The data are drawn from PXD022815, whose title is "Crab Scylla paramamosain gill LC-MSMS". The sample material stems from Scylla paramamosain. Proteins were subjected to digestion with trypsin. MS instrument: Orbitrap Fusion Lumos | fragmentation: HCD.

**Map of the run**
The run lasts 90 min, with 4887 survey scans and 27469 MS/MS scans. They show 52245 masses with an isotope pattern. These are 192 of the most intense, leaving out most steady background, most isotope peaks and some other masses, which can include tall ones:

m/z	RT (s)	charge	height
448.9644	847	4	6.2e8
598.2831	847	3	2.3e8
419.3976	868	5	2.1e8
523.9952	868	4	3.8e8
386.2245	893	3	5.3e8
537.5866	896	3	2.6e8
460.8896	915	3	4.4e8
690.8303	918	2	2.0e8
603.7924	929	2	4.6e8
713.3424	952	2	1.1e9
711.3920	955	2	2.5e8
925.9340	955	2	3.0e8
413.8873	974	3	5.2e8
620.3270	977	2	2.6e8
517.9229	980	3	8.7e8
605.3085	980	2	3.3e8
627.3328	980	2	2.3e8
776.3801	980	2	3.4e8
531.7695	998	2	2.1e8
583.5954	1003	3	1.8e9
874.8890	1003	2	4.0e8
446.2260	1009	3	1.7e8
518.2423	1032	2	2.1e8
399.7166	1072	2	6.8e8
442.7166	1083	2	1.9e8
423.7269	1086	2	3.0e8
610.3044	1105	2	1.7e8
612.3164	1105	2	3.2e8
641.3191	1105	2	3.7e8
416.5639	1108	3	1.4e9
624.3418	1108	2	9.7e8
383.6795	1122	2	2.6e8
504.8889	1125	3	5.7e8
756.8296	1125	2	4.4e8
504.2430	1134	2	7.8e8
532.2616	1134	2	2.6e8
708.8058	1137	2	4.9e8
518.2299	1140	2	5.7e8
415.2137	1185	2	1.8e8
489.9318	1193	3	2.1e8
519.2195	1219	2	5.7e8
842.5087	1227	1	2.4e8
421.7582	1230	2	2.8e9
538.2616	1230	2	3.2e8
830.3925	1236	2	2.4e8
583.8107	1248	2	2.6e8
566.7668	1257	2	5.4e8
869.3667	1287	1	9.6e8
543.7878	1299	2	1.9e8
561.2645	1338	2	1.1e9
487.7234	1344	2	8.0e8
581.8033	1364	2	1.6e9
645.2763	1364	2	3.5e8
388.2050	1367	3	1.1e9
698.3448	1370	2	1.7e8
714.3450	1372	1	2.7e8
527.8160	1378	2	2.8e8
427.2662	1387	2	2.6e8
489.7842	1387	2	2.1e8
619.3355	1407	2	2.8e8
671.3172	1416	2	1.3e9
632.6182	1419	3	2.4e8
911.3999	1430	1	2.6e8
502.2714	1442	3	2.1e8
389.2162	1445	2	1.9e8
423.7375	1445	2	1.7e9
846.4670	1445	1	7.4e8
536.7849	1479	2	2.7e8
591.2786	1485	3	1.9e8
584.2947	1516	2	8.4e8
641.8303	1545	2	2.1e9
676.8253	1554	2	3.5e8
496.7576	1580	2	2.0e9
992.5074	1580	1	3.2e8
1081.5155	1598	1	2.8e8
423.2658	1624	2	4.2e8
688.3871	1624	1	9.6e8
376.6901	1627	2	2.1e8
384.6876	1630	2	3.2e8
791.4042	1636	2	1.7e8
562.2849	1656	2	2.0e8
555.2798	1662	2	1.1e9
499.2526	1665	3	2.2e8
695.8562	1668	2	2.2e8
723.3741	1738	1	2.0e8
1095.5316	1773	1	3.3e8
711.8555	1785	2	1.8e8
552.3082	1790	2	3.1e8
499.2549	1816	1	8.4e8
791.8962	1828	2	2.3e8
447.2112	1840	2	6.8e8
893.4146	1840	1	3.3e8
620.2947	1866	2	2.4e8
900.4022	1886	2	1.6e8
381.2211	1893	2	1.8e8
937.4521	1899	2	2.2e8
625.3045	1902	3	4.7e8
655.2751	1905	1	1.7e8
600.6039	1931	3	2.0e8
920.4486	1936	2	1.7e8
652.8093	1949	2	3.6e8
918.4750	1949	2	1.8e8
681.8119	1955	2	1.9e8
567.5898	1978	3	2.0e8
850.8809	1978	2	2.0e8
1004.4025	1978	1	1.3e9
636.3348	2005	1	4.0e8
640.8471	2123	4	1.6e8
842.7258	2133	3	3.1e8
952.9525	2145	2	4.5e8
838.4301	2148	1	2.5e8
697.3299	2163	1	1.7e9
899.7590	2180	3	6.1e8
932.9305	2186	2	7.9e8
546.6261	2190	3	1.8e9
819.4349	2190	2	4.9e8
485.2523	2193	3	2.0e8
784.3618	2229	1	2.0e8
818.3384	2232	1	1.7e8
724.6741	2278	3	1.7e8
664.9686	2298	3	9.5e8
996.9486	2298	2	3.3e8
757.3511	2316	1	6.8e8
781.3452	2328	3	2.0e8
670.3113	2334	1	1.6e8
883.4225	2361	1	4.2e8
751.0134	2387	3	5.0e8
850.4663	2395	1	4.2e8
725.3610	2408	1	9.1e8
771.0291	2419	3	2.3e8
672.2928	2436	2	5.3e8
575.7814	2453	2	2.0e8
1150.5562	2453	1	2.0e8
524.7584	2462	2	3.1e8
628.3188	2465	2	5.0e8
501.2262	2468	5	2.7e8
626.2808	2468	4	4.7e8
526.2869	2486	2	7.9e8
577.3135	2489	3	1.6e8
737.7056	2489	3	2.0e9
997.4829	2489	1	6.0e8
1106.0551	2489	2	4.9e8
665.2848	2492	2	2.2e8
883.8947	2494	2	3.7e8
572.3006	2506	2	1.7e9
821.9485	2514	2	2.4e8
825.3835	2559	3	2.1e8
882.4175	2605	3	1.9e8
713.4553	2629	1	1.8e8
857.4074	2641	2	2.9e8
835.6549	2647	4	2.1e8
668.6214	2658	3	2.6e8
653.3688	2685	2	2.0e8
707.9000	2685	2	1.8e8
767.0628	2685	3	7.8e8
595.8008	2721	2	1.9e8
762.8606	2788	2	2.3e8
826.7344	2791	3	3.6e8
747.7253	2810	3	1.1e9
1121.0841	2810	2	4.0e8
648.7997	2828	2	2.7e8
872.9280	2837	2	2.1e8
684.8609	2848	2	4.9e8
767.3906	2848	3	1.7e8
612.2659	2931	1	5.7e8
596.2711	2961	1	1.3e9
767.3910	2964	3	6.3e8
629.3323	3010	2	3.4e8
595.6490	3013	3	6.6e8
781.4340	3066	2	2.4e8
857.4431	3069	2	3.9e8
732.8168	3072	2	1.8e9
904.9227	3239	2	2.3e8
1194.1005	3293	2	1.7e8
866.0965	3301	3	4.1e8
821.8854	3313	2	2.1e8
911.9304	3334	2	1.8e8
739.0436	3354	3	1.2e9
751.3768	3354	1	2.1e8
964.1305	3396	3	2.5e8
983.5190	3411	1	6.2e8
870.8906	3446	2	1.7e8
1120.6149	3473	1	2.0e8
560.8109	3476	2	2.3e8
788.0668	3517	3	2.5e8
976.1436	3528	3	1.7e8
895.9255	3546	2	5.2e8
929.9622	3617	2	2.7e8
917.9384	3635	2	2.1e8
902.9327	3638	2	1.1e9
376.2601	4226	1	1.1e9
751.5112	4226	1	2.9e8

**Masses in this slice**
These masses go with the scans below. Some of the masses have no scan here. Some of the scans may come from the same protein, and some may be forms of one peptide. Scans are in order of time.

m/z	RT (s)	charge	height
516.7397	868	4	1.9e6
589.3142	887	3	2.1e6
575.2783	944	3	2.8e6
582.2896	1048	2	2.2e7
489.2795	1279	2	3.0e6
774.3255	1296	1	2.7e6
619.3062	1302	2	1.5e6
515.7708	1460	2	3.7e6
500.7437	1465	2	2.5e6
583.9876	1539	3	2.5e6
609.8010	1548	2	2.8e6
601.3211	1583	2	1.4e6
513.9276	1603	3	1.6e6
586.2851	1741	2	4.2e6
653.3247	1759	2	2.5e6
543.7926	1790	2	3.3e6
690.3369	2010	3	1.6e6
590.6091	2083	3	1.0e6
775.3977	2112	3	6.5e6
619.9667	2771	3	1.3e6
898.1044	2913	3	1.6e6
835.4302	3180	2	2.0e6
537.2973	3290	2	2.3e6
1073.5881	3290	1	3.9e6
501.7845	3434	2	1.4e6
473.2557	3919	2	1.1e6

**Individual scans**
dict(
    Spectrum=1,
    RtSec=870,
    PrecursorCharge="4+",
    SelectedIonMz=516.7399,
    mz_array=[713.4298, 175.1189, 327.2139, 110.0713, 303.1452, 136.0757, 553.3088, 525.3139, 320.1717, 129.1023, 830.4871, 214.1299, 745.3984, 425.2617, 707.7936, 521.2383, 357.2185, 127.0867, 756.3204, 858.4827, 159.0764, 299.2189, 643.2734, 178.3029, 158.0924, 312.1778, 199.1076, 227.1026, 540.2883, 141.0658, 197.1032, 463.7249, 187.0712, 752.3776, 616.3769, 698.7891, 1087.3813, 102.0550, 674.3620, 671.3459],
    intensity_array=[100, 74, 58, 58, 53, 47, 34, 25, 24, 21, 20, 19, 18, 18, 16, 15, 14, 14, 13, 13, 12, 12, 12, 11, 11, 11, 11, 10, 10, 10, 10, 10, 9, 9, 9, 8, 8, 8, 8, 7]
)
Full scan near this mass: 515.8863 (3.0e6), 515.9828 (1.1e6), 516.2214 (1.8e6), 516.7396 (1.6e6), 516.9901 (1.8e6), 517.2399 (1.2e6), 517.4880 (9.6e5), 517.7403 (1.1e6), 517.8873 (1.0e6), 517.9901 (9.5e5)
Peptide: GRLPEPEEDDRDDDLHR, 0.99
Source protein: EGF-like domain-containing protein (O3P69_020382, A0AAW0TPR6)
Peak identities: 175.1189 -> y1 | 312.1778 -> y2 | 425.2617 -> y3 | 540.2883 -> y4 | 463.7249 -> y7++ | 521.2383 -> y8++ | 643.2734 -> y10++ | 707.7936 -> y11++ | 756.3204 -> y12++ | 214.1299 -> b2 | 327.2139 -> b3 | 553.3088 -> b5 | 158.0924 -> y1-NH3 | 698.7891 -> y11-H2O++ | 197.1032 -> b2-NH3 | 299.2189 -> a3 | 525.3139 -> a5 | 199.1076 -> internal-PE-CO | 227.1026 -> internal-PE | 102.0550 -> imm. E | 110.0713 -> imm. H
Further peaks fit a co-eluting peptide: YRPGTVALR [z=2] - 320.1717 -> b2 | 616.3769 -> y6 | 674.3620 -> b6 | 713.4298 -> y7 | 745.3984 -> b7 | 858.4827 -> b8

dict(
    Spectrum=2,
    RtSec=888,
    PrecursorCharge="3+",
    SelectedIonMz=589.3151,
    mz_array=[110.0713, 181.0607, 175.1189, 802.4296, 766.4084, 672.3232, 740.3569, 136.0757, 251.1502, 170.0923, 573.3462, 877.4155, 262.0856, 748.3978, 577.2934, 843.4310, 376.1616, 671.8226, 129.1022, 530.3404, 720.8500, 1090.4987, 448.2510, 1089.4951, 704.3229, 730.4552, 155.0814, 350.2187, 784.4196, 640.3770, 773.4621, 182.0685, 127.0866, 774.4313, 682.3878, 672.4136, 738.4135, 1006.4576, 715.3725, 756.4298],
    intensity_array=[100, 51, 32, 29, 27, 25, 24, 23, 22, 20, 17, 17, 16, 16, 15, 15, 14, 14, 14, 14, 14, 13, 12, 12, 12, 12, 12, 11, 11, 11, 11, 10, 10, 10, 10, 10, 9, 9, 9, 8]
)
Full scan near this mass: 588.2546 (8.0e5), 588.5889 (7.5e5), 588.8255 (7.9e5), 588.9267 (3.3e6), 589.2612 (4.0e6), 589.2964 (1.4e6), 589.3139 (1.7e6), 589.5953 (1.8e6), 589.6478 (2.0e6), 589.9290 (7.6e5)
Peptide: LHVGNSQQETVVK(carb)QR, 0.35
Source protein: Uncharacterized protein (O3P69_012187, A0AAW0TEE9), if the peptide is right
Peak identities: 175.1189 -> y1 | 573.3462 -> y4 | 672.4136 -> y5 | 773.4621 -> y6 | 251.1502 -> b2 | 350.2187 -> b3 | 756.4298 -> y6-NH3 | 110.0713 -> imm. H

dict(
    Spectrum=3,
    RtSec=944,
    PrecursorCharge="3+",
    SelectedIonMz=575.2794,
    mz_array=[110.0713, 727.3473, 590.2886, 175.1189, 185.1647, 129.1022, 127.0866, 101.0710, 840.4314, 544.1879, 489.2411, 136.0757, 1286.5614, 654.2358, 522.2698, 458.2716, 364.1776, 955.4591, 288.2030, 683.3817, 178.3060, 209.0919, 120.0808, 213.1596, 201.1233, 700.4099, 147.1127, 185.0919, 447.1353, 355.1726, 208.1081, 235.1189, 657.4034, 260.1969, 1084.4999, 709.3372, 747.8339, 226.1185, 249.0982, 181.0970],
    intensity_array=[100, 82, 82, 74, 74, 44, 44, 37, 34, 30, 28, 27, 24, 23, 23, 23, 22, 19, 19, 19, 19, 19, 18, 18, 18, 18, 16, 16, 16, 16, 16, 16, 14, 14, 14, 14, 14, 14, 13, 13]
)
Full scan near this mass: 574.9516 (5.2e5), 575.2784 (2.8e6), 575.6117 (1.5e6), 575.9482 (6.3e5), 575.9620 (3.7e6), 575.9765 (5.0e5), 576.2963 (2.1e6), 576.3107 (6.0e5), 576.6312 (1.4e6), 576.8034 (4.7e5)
Peptide: VIQPSDEDIHTANER, 0.99
Source protein: Argininosuccinate lyase (O3P69_008110, A0AAW0T088)
Peak identities: 175.1189 -> y1 | 489.2411 -> y4 | 590.2886 -> y5 | 727.3473 -> y6 | 364.1776 -> y6++ | 840.4314 -> y7 | 955.4591 -> y8 | 1084.4999 -> y9 | 1286.5614 -> y11 | 213.1596 -> b2 | 709.3372 -> y6-H2O | 355.1726 -> y6-H2O++ | 185.1647 -> a2 | 185.0919 -> internal-PS | 226.1185 -> internal-QP | 447.1353 -> internal-SDED | 544.1879 -> internal-PSDED | 101.0710 -> imm. Q | 110.0713 -> imm. H

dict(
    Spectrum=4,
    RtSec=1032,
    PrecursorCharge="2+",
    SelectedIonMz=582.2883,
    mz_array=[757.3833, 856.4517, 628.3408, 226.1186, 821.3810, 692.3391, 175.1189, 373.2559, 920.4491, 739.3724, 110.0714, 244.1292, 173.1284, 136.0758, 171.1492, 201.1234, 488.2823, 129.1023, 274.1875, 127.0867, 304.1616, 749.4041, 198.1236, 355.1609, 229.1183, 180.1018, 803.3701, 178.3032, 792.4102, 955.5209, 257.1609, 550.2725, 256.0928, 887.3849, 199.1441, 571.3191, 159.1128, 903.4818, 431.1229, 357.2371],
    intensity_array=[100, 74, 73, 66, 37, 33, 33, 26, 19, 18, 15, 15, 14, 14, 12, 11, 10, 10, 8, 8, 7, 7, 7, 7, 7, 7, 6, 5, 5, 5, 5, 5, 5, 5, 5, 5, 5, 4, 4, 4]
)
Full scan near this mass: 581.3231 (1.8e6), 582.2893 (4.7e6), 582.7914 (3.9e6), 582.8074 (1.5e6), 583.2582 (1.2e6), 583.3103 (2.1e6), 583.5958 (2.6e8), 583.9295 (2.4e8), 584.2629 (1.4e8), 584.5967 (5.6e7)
Peptide: unidentified

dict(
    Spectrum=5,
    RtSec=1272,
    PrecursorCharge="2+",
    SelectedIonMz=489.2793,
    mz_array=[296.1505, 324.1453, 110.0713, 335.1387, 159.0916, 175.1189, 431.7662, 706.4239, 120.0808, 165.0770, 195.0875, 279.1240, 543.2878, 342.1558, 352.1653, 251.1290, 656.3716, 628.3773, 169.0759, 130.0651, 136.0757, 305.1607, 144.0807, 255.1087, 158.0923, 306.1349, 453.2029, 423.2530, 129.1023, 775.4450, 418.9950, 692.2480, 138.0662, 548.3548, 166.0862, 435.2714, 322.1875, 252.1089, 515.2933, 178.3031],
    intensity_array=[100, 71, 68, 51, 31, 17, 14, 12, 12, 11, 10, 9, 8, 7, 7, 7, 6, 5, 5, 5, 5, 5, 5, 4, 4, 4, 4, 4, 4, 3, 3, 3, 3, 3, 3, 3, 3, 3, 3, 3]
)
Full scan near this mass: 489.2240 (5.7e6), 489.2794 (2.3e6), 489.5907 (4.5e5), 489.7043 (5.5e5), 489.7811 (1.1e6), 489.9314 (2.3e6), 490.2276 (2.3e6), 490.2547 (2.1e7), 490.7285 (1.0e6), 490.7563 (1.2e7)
Peptide: DRGTLIFR, 0.99
Source protein: formyltetrahydrofolate dehydrogenase (O3P69_018098, A0AAW0THQ8)
Peak identities: 175.1189 -> y1 | 322.1875 -> y2 | 435.2714 -> y3 | 548.3548 -> y4 | 706.4239 -> y6 | 431.7662 -> y7++ | 543.2878 -> b5 | 656.3716 -> b6 | 158.0923 -> y1-NH3 | 305.1607 -> y2-NH3 | 423.2530 -> y7-NH3++ | 255.1087 -> b2-NH3 | 515.2933 -> a5 | 628.3773 -> a6 | 120.0808 -> imm. F

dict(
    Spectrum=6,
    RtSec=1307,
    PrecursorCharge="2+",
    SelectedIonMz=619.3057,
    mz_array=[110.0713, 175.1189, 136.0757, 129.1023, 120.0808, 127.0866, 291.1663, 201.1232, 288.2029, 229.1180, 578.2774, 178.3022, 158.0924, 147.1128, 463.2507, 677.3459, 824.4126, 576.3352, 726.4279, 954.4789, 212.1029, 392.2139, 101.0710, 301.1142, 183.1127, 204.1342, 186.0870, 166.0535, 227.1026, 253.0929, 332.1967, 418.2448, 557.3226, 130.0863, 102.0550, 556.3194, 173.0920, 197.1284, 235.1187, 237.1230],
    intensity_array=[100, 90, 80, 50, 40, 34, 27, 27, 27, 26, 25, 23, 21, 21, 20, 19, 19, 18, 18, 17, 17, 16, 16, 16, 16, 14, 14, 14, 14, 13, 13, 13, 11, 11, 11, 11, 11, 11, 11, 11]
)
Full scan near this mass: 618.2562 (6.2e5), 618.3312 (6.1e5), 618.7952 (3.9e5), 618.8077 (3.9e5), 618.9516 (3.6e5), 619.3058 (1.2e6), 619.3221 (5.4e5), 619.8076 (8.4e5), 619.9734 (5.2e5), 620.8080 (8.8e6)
Peptide: IDGQFVDATSGK, 0.99
Source protein: formyltetrahydrofolate dehydrogenase (O3P69_018098, A0AAW0THQ8)
Peak identities: 147.1128 -> y1 | 204.1342 -> y2 | 291.1663 -> y3 | 392.2139 -> y4 | 463.2507 -> y5 | 578.2774 -> y6 | 677.3459 -> y7 | 824.4126 -> y8 | 229.1180 -> b2 | 129.1023 -> y1-H2O | 130.0863 -> y1-NH3 | 201.1232 -> a2 | 301.1142 -> internal-DGQ | 101.0710 -> imm. Q | 120.0808 -> imm. F

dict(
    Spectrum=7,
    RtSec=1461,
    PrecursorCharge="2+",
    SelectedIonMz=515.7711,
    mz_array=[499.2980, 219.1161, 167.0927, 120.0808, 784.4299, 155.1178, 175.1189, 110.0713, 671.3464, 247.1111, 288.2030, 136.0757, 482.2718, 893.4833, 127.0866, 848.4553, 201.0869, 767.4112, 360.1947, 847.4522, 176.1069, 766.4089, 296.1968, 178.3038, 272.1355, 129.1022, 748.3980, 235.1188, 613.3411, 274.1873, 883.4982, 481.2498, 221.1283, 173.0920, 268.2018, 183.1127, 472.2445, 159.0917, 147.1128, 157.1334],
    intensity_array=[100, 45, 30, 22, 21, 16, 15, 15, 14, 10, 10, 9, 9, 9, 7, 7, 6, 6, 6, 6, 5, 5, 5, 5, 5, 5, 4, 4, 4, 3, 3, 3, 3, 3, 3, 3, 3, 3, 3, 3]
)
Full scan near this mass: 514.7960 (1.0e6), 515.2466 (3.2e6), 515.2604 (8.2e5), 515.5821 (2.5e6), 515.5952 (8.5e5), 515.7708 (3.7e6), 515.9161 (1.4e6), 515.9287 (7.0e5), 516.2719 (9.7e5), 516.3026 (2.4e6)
Peptide: M(ox)VIGDPLNR, 0.99
Source protein: formyltetrahydrofolate dehydrogenase (O3P69_018098, A0AAW0THQ8)
Peak identities: 175.1189 -> y1 | 499.2980 -> y4 | 671.3464 -> y6 | 784.4299 -> y7 | 883.4982 -> y8 | 247.1111 -> b2 | 360.1947 -> b3 | 272.1355 -> y2-NH3 | 482.2718 -> y4-NH3 | 767.4112 -> y7-NH3 | 183.1127 -> b2-CH4SO | 296.1968 -> b3-CH4SO | 219.1161 -> a2

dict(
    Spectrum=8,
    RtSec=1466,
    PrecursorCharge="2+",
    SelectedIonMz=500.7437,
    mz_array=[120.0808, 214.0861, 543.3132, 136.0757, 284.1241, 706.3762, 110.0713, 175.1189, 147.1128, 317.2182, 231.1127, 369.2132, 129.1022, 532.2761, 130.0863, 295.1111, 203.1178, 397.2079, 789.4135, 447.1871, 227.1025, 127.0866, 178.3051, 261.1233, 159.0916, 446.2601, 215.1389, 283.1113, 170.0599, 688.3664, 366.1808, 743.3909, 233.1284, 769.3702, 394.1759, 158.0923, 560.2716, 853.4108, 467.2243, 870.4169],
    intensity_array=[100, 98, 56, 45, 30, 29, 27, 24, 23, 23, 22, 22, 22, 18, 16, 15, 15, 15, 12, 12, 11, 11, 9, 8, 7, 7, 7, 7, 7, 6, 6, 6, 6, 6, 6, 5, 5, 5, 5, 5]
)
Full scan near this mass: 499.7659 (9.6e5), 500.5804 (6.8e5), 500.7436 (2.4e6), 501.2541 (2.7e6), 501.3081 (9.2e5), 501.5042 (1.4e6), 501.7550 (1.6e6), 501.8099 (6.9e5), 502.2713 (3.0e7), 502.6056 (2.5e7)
Peptide: FM(ox)YPEGIK, 0.99
Source protein: formyltetrahydrofolate dehydrogenase (O3P69_018098, A0AAW0THQ8)
Peak identities: 147.1128 -> y1 | 317.2182 -> y3 | 446.2601 -> y4 | 543.3132 -> y5 | 706.3762 -> y6 | 853.4108 -> y7 | 295.1111 -> b2 | 129.1022 -> y1-H2O | 130.0863 -> y1-NH3 | 688.3664 -> y6-H2O | 789.4135 -> y7-CH4SO | 231.1127 -> b2-CH4SO | 394.1759 -> b3-CH4SO | 227.1025 -> internal-PE | 233.1284 -> internal-YP-CO | 261.1233 -> internal-YP | 284.1241 -> internal-PEG | 397.2079 -> internal-PEGI | 447.1871 -> internal-YPEG | 120.0808 -> imm. F | 136.0757 -> imm. Y

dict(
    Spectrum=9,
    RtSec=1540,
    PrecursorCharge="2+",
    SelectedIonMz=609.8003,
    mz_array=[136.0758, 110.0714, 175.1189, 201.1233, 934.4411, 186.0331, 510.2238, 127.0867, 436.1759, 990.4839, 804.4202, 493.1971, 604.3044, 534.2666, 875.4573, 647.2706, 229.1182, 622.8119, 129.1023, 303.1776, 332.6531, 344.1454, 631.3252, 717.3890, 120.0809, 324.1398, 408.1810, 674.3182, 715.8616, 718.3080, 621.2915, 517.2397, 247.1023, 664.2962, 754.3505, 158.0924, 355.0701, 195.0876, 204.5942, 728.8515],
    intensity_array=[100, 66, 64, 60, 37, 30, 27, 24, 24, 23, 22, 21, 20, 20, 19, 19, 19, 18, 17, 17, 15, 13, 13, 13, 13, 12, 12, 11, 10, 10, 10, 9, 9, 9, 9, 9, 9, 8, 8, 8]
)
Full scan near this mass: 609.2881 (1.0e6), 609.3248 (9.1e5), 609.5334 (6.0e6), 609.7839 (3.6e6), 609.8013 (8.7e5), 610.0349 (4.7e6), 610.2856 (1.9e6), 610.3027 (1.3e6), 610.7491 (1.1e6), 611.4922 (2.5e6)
Peptide: DLDASLTAEQR, 0.99
Source protein: Failed axon connections protein (O3P69_000460, A0AAW0UWF6)
Peak identities: 175.1189 -> y1 | 303.1776 -> y2 | 604.3044 -> y5 | 717.3890 -> y6 | 804.4202 -> y7 | 875.4573 -> y8 | 990.4839 -> y9 | 229.1182 -> b2 | 344.1454 -> b3 | 158.0924 -> y1-NH3 | 201.1233 -> a2

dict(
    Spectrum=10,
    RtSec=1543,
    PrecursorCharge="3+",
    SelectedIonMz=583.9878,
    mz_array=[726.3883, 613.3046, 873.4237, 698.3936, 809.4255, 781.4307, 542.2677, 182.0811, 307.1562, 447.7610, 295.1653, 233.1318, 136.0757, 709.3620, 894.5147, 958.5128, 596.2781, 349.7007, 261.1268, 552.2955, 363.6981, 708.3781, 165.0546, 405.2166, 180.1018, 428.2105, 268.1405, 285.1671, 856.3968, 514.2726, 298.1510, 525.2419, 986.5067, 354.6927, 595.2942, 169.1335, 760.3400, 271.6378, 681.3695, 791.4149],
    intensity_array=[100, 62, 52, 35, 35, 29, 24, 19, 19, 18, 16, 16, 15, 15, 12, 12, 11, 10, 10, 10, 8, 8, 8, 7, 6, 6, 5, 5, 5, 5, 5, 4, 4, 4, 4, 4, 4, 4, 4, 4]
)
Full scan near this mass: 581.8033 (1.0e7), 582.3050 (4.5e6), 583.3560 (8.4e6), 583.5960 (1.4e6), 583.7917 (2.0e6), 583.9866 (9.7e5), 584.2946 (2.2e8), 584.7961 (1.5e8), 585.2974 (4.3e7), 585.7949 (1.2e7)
Peptide: QREAQLQSQKEYLK as its M+1 isotope, 0.40; QREQALQSQKEYLK as its M+1 isotope, 0.10
Source protein: non-specific serine/threonine protein kinase (O3P69_015170, A0AAW0T593), if the peptide is right
Peak identities under the best match: 285.1671 -> b2 | 613.3046 -> b5 | 307.1562 -> b5++ | 726.3883 -> b6 | 363.6981 -> b6++ | 268.1405 -> b2-NH3 | 595.2942 -> b5-H2O | 596.2781 -> b5-NH3 | 298.1510 -> b5-H2O++ | 708.3781 -> b6-H2O | 709.3620 -> b6-NH3 | 354.6927 -> b6-H2O++ | 698.3936 -> a6 | 136.0757 -> imm. Y

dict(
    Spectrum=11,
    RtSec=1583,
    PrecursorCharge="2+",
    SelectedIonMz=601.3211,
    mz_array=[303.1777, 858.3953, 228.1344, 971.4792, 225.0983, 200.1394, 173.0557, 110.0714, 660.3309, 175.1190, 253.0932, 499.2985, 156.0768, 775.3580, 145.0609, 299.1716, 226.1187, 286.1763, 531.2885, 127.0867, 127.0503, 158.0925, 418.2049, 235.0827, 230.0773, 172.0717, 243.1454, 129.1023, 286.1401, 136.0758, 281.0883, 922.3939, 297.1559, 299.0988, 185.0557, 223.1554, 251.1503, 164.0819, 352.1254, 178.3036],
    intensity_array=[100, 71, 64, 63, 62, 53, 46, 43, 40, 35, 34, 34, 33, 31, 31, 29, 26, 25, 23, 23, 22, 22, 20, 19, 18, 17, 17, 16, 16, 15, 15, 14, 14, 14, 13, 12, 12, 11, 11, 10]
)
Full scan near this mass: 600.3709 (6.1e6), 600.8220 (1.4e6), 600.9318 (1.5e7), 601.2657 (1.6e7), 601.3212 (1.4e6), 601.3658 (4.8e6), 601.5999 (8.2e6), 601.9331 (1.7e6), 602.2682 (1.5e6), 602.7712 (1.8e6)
Peptide: unassigned

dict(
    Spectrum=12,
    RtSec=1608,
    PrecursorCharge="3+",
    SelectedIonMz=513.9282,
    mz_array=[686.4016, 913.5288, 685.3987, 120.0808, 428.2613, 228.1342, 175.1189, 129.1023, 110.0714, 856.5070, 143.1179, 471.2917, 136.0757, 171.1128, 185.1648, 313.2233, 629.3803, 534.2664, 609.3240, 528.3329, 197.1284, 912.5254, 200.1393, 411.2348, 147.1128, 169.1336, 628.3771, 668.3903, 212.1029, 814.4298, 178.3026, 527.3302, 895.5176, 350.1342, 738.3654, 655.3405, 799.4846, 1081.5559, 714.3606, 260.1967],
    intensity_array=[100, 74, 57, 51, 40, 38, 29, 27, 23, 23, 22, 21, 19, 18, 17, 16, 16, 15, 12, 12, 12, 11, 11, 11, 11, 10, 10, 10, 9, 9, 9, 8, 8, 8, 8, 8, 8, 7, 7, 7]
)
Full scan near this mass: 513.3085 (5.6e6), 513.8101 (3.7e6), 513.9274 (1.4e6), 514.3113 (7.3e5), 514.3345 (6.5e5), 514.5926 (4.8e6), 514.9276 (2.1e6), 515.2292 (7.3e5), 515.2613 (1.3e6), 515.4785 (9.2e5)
Peptide: GGDTKPVFEYDAIK, 0.90
Source protein: formyltetrahydrofolate dehydrogenase (O3P69_018098, A0AAW0THQ8)
Peak identities: 147.1128 -> y1 | 260.1967 -> y2 | 609.3240 -> y5 | 738.3654 -> y6 | 1081.5559 -> y9 | 655.3405 -> b7 | 129.1023 -> y1-H2O | 313.2233 -> y3-H2O | 120.0808 -> imm. F | 136.0757 -> imm. Y

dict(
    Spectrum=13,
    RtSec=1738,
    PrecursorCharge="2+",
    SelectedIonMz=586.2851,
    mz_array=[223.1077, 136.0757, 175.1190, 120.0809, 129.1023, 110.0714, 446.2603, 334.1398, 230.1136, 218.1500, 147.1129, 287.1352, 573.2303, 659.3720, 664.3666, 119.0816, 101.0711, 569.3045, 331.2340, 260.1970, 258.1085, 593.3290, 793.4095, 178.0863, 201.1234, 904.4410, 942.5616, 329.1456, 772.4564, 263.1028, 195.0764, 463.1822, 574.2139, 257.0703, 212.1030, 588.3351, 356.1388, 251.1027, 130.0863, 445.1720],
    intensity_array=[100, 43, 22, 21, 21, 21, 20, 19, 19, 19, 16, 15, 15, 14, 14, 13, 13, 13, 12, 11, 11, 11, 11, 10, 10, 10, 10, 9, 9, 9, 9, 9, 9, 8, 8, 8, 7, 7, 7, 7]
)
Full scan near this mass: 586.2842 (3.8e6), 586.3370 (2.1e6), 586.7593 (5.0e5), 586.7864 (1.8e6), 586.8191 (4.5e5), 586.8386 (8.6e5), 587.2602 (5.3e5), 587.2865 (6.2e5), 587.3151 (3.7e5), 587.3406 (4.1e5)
Peptide: SYQEAFDIAK, 0.99
Source protein: 14-3-3 protein zeta (H9C3G6)
Peak identities: 147.1129 -> y1 | 218.1500 -> y2 | 331.2340 -> y3 | 446.2603 -> y4 | 593.3290 -> y5 | 664.3666 -> y6 | 793.4095 -> y7 | 251.1027 -> b2 | 129.1023 -> y1-H2O | 130.0863 -> y1-NH3 | 201.1234 -> y2-NH3 | 904.4410 -> y8-NH3 | 223.1077 -> a2 | 258.1085 -> internal-QE | 263.1028 -> internal-FD | 329.1456 -> internal-QEA | 334.1398 -> internal-AFD | 463.1822 -> internal-EAFD | 101.0711 -> imm. Q | 120.0809 -> imm. F | 136.0757 -> imm. Y
Further peaks fit a co-eluting peptide: TQGLIAAAGEIK [z=2] - 230.1136 -> b2 | 260.1970 -> y2 | 287.1352 -> b3 | 588.3351 -> y6 | 659.3720 -> y7 | 772.4564 -> y8 | 942.5616 -> y10

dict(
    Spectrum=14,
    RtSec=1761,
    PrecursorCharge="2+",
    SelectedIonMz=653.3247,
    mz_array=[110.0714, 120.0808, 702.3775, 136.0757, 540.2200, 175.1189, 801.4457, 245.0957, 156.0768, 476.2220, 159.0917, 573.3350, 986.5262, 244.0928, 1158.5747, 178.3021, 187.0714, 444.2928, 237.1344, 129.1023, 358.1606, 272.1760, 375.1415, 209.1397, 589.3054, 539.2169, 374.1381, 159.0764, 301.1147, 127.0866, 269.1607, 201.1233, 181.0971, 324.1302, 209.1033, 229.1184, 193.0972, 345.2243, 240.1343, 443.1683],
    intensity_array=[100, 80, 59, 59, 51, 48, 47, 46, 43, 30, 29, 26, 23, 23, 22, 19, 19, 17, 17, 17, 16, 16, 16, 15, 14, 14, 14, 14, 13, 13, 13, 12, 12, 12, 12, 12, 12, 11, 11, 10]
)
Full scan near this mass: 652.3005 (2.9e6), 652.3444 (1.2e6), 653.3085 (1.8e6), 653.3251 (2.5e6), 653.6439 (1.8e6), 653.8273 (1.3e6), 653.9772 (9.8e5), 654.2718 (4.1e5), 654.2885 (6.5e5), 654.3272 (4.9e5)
Peptide: FGN(deam)GQVEEVVAR, 0.98
Source protein: formyltetrahydrofolate dehydrogenase (O3P69_018098, A0AAW0THQ8)
Peak identities: 175.1189 -> y1 | 345.2243 -> y3 | 444.2928 -> y4 | 573.3350 -> y5 | 702.3775 -> y6 | 801.4457 -> y7 | 986.5262 -> y9 | 1158.5747 -> y11 | 301.1147 -> internal-N(deam)GQ | 358.1606 -> internal-VEE | 120.0808 -> imm. F

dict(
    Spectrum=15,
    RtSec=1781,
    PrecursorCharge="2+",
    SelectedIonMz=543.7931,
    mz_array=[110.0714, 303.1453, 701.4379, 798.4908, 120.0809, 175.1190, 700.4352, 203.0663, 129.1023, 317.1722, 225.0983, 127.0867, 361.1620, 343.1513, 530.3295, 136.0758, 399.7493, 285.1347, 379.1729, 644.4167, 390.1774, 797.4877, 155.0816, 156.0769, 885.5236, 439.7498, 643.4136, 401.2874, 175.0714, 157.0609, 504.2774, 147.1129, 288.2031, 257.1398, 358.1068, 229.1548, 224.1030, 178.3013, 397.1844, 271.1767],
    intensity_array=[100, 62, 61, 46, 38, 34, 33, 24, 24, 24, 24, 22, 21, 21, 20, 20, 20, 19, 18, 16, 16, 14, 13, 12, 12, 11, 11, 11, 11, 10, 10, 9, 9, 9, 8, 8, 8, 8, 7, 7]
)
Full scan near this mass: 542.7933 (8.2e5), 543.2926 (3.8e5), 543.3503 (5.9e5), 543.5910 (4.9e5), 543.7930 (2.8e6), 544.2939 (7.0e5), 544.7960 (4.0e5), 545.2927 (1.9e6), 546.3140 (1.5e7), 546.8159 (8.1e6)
Peptide: SDSPGIEIIR, 0.99
Source protein: alanine transaminase (O3P69_006651, A0AAW0U1A3)
Peak identities: 175.1190 -> y1 | 288.2031 -> y2 | 401.2874 -> y3 | 530.3295 -> y4 | 643.4136 -> y5 | 700.4352 -> y6 | 797.4877 -> y7 | 203.0663 -> b2 | 271.1767 -> y2-NH3 | 175.0714 -> a2

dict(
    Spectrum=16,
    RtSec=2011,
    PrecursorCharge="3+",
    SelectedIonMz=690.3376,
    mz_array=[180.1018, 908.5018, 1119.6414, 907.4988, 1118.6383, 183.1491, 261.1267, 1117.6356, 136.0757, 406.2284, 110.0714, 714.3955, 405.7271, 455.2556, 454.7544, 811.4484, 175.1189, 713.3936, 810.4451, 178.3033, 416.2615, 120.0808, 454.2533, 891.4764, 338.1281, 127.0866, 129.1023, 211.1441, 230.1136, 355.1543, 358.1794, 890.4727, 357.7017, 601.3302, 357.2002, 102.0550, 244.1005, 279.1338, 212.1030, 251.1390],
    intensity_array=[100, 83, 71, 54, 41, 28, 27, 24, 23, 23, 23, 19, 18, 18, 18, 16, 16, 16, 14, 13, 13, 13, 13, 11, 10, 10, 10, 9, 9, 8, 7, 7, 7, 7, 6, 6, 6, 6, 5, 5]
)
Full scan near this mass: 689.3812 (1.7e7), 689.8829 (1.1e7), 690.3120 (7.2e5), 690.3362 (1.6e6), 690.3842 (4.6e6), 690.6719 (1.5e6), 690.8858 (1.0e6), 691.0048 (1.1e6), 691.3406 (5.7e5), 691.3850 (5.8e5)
Peptide: not identified

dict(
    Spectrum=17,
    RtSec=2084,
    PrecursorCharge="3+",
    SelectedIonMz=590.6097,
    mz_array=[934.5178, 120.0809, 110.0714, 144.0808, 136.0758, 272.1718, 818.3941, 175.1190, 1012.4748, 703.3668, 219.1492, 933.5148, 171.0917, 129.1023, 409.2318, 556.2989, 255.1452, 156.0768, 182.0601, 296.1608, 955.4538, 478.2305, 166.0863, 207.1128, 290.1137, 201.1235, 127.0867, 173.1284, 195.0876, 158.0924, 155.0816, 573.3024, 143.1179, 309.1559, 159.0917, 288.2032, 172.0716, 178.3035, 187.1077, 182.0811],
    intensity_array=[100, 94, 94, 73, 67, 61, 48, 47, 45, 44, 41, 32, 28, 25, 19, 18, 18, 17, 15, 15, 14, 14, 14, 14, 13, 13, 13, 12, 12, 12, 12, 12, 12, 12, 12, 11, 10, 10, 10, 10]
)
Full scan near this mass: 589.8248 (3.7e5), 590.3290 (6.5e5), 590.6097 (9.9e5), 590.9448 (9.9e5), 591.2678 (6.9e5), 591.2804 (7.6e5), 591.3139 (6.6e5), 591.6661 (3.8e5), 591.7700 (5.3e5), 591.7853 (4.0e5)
Peptide: (pyro)-QALGNYQGHDFFHPR, 0.99
Source protein: 6-phosphofructo-2-kinase domain-containing protein (O3P69_005361, A0AAW0U850)
Peak identities: 175.1190 -> y1 | 272.1718 -> y2 | 409.2318 -> y3 | 556.2989 -> y4 | 703.3668 -> y5 | 818.3941 -> y6 | 955.4538 -> y7 | 478.2305 -> y7++ | 1012.4748 -> y8 | 296.1608 -> b3 | 158.0924 -> y1-NH3 | 255.1452 -> y2-NH3 | 155.0816 -> a2 | 172.0716 -> internal-GN | 195.0876 -> internal-GH | 110.0714 -> imm. H | 120.0809 -> imm. F | 136.0758 -> imm. Y

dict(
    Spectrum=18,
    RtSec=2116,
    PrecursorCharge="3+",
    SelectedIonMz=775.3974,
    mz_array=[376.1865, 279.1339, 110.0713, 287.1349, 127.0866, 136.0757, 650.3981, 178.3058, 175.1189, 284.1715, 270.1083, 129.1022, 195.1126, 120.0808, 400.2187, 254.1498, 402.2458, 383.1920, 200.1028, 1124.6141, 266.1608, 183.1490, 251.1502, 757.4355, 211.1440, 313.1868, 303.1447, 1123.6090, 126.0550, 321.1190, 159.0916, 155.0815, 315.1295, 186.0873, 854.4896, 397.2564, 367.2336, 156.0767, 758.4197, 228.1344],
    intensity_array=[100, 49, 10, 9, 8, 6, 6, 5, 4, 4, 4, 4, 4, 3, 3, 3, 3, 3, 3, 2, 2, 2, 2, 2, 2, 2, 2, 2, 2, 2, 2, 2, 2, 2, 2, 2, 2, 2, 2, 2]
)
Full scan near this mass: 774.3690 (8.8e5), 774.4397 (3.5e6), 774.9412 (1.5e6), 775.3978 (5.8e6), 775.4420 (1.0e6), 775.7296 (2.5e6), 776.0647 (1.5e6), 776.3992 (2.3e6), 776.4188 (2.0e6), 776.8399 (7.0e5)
Peptide: SGSSAEGQEVQLEGLTTPGVIHK, 0.60
Source protein: formyltetrahydrofolate dehydrogenase (O3P69_018098, A0AAW0THQ8), if the peptide is right
Peak identities: 284.1715 -> y2 | 397.2564 -> y3 | 650.3981 -> y6 | 129.1022 -> y1-H2O | 266.1608 -> y2-H2O | 110.0713 -> imm. H

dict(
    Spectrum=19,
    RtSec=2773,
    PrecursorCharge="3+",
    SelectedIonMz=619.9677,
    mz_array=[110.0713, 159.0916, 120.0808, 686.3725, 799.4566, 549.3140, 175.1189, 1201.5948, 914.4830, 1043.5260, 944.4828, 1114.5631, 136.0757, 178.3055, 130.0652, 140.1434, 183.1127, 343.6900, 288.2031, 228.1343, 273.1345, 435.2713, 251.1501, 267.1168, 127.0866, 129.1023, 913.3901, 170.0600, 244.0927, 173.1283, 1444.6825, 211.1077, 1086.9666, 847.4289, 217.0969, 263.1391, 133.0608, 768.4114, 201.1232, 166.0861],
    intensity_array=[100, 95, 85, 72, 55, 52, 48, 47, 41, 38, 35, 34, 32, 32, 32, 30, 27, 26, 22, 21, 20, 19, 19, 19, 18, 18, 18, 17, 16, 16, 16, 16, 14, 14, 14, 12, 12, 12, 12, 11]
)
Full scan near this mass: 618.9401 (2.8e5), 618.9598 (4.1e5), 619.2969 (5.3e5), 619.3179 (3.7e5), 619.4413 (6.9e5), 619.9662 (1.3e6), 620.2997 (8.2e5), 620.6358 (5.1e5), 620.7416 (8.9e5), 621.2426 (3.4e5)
Peptide: INWDQSAEDIHNFIR, 0.99
Source protein: formyltetrahydrofolate dehydrogenase (O3P69_018098, A0AAW0THQ8)
Peak identities: 175.1189 -> y1 | 288.2031 -> y2 | 435.2713 -> y3 | 549.3140 -> y4 | 686.3725 -> y5 | 343.6900 -> y5++ | 799.4566 -> y6 | 914.4830 -> y7 | 1043.5260 -> y8 | 1114.5631 -> y9 | 1201.5948 -> y10 | 1444.6825 -> y12 | 228.1343 -> b2 | 211.1077 -> b2-NH3 | 244.0927 -> internal-DQ | 251.1501 -> internal-IH | 110.0713 -> imm. H | 120.0808 -> imm. F | 159.0916 -> imm. W

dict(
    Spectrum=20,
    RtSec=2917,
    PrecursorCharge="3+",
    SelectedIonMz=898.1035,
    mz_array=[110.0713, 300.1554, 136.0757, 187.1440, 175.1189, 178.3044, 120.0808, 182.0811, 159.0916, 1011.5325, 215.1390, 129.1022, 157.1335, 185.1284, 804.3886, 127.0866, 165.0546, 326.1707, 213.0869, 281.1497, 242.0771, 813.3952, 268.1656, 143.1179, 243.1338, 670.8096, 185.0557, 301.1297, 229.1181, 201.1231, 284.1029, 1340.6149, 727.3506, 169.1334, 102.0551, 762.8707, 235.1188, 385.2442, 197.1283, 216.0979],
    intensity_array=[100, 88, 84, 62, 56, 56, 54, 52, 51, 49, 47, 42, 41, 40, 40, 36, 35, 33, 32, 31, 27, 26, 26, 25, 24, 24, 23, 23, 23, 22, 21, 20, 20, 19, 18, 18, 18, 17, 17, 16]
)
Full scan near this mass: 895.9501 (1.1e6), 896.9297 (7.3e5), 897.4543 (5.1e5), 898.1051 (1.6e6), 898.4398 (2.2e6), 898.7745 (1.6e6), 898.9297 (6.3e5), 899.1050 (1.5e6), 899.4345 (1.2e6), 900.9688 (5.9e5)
Peptide: LADLM(ox)EQHKEELATIETIDSGAVY, 0.90
Source protein: formyltetrahydrofolate dehydrogenase (O3P69_018098, A0AAW0THQ8)
Peak identities: 182.0811 -> y1 | 281.1497 -> y2 | 185.1284 -> b2 | 300.1554 -> b3 | 1340.6149 -> b11 | 670.8096 -> b11++ | 727.3506 -> b12++ | 762.8707 -> b13++ | 813.3952 -> b14++ | 804.3886 -> b14-H2O++ | 157.1335 -> a2 | 187.1440 -> internal-TI-CO | 197.1283 -> internal-TI-H2O | 201.1231 -> internal-DL-CO | 215.1390 -> internal-TI | 216.0979 -> internal-SGA | 229.1181 -> internal-DL | 243.1338 -> internal-EL | 102.0551 -> imm. E | 110.0713 -> imm. H | 136.0757 -> imm. Y

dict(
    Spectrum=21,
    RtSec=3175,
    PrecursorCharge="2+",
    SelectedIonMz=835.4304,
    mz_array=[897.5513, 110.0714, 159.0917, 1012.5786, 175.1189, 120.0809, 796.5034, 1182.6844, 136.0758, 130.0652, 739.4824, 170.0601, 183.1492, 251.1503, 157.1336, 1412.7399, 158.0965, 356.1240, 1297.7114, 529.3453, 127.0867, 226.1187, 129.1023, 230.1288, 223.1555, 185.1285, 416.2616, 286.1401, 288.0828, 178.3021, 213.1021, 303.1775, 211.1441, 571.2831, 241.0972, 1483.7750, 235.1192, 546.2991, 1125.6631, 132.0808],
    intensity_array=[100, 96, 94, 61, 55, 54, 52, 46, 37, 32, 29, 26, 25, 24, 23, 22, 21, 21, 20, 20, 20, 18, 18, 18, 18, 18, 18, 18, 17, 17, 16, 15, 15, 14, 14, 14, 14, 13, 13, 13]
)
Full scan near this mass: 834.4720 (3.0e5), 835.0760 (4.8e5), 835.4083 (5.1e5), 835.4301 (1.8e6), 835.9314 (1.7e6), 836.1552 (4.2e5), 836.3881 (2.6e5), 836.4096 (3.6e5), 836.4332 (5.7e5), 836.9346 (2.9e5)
Peptide: WADDGLDTGPILLQR, 0.99
Source protein: formyltetrahydrofolate dehydrogenase (O3P69_018098, A0AAW0THQ8)
Peak identities: 175.1189 -> y1 | 303.1775 -> y2 | 416.2616 -> y3 | 529.3453 -> y4 | 739.4824 -> y6 | 796.5034 -> y7 | 897.5513 -> y8 | 1012.5786 -> y9 | 1125.6631 -> y10 | 1182.6844 -> y11 | 1297.7114 -> y12 | 1412.7399 -> y13 | 1483.7750 -> y14 | 230.1288 -> a2 | 183.1492 -> internal-PI-CO | 211.1441 -> internal-PI | 286.1401 -> internal-DGL | 288.0828 -> internal-DDG | 159.0917 -> imm. W

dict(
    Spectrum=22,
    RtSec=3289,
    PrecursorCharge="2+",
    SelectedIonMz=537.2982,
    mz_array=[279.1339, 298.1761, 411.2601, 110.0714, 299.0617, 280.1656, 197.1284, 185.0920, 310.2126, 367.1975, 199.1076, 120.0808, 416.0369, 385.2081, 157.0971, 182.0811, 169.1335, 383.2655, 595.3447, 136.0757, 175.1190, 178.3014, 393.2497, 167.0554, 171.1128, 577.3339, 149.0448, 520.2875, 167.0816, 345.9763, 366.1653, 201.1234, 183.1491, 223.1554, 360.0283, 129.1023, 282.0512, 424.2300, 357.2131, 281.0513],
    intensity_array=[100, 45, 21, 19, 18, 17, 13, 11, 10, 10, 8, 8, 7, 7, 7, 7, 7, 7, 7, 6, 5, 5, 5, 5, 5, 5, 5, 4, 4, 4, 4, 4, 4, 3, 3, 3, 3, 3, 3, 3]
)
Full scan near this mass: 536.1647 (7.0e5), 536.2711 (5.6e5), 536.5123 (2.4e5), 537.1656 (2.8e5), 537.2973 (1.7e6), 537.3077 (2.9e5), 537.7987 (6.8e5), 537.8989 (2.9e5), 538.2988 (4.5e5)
Peptide: TPVLPSLSPY, 0.99
Source protein: Failed axon connections protein (O3P69_000460, A0AAW0UWF6)
Peak identities: 182.0811 -> y1 | 279.1339 -> y2 | 366.1653 -> y3 | 199.1076 -> b2 | 298.1761 -> b3 | 411.2601 -> b4 | 595.3447 -> b6 | 280.1656 -> b3-H2O | 393.2497 -> b4-H2O | 577.3339 -> b6-H2O | 171.1128 -> a2 | 383.2655 -> a4 | 157.0971 -> internal-PS-CO | 167.0816 -> internal-PS-H2O | 169.1335 -> internal-PV-CO | 185.0920 -> internal-PS | 197.1284 -> internal-PV | 201.1234 -> internal-SL | 310.2126 -> internal-PVL | 385.2081 -> internal-PSLS | 136.0757 -> imm. Y

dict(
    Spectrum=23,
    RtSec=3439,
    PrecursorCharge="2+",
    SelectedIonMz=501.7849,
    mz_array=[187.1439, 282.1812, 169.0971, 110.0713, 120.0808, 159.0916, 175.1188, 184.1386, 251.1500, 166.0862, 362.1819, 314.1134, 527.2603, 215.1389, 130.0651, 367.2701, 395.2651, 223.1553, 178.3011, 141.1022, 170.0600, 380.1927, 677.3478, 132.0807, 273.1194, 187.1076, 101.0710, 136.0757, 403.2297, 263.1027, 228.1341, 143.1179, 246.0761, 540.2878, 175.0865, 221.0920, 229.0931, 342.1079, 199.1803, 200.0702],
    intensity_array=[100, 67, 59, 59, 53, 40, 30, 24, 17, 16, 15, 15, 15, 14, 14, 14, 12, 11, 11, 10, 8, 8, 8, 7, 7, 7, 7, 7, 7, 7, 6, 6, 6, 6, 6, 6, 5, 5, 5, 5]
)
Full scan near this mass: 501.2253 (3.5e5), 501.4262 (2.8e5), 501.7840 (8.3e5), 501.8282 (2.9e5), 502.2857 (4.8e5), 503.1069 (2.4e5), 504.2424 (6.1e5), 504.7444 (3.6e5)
Peptide: TLPAIINNF, 0.30
Source protein: Failed axon connections protein (O3P69_000460, A0AAW0UWF6), if the peptide is right
Peak identities: 166.0862 -> y1 | 215.1389 -> b2 | 263.1027 -> y2-NH3 | 187.1439 -> a2 | 282.1812 -> internal-LPA | 395.2651 -> internal-LPAI | 120.0808 -> imm. F

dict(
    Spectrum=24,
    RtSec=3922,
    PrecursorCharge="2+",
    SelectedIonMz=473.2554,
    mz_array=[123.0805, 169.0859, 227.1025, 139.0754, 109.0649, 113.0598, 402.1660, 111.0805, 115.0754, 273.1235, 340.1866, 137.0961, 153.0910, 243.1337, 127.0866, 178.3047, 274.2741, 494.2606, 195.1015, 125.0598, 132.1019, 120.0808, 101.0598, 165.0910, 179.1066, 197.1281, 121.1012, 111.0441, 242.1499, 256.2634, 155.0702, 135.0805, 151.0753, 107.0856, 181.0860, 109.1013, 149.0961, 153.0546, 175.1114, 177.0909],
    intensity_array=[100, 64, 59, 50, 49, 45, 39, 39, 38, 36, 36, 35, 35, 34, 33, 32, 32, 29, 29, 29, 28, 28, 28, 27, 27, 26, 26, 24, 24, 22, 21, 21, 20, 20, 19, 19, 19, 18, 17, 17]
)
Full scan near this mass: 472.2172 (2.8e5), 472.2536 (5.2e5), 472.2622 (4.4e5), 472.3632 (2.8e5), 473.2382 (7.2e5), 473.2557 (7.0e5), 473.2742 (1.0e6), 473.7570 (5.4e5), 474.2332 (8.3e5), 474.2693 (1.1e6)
Peptide: unassigned

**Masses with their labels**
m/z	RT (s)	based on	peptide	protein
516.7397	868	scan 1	GRLPEPEEDDRDDDLHR	EGF-like domain-containing protein (A0AAW0TPR6)
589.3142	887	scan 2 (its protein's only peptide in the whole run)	LHVGNSQQETVVK(carb)QR (only a guess)	Uncharacterized protein (A0AAW0TEE9), if the peptide is right (rests on one peptide)
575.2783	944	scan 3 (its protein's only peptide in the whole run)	VIQPSDEDIHTANER	Argininosuccinate lyase (A0AAW0T088) (rests on one peptide)
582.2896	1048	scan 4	no label	-
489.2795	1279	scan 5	DRGTLIFR	formyltetrahydrofolate dehydrogenase (A0AAW0THQ8)
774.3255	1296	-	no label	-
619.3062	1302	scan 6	IDGQFVDATSGK	formyltetrahydrofolate dehydrogenase (A0AAW0THQ8)
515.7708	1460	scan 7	M(ox)VIGDPLNR	formyltetrahydrofolate dehydrogenase (A0AAW0THQ8)
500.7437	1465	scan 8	FM(ox)YPEGIK	formyltetrahydrofolate dehydrogenase (A0AAW0THQ8)
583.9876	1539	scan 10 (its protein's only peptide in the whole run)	QREAQLQSQKEYLK as its M+1 isotope (only a guess)	non-specific serine/threonine protein kinase (A0AAW0T593), if the peptide is right (rests on one peptide)
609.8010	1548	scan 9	DLDASLTAEQR	Failed axon connections protein (A0AAW0UWF6)
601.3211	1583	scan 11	no label	-
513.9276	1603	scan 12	GGDTKPVFEYDAIK	formyltetrahydrofolate dehydrogenase (A0AAW0THQ8)
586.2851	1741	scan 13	SYQEAFDIAK	14-3-3 protein zeta (H9C3G6)
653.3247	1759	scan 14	FGN(deam)GQVEEVVAR	formyltetrahydrofolate dehydrogenase (A0AAW0THQ8)
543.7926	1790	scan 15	SDSPGIEIIR	alanine transaminase (A0AAW0U1A3)
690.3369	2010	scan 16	no label	-
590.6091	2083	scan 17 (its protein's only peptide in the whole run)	(pyro)-QALGNYQGHDFFHPR	6-phosphofructo-2-kinase domain-containing protein (A0AAW0U850) (rests on one peptide)
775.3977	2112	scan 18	SGSSAEGQEVQLEGLTTPGVIHK (uncertain)	formyltetrahydrofolate dehydrogenase (A0AAW0THQ8), if the peptide is right
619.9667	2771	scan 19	INWDQSAEDIHNFIR	formyltetrahydrofolate dehydrogenase (A0AAW0THQ8)
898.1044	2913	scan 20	LADLM(ox)EQHKEELATIETIDSGAVY	formyltetrahydrofolate dehydrogenase (A0AAW0THQ8)
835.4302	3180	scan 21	WADDGLDTGPILLQR	formyltetrahydrofolate dehydrogenase (A0AAW0THQ8)
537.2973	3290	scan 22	TPVLPSLSPY	Failed axon connections protein (A0AAW0UWF6)
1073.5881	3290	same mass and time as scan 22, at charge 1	TPVLPSLSPY	Failed axon connections protein (A0AAW0UWF6)
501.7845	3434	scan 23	TLPAIINNF (only a guess)	Failed axon connections protein (A0AAW0UWF6), if the peptide is right
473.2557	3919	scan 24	no label	-

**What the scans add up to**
- Scans 5, 6, 7, 8, 12, 14, 19, 20 and 21: 9 peptides of formyltetrahydrofolate dehydrogenase (O3P69_018098, A0AAW0THQ8). These scans cover residues 190-204, 221-228, 266-280, 448-461, 477-488, 535-566, 785-793 and 866-877 of its 953 residues. Scan 18 may belong here too.
- Scans 9 and 22: 2 peptides of Failed axon connections protein (O3P69_000460, A0AAW0UWF6). These scans cover residues 88-97 and 155-165 of its 400 residues. Scan 23 may belong here too.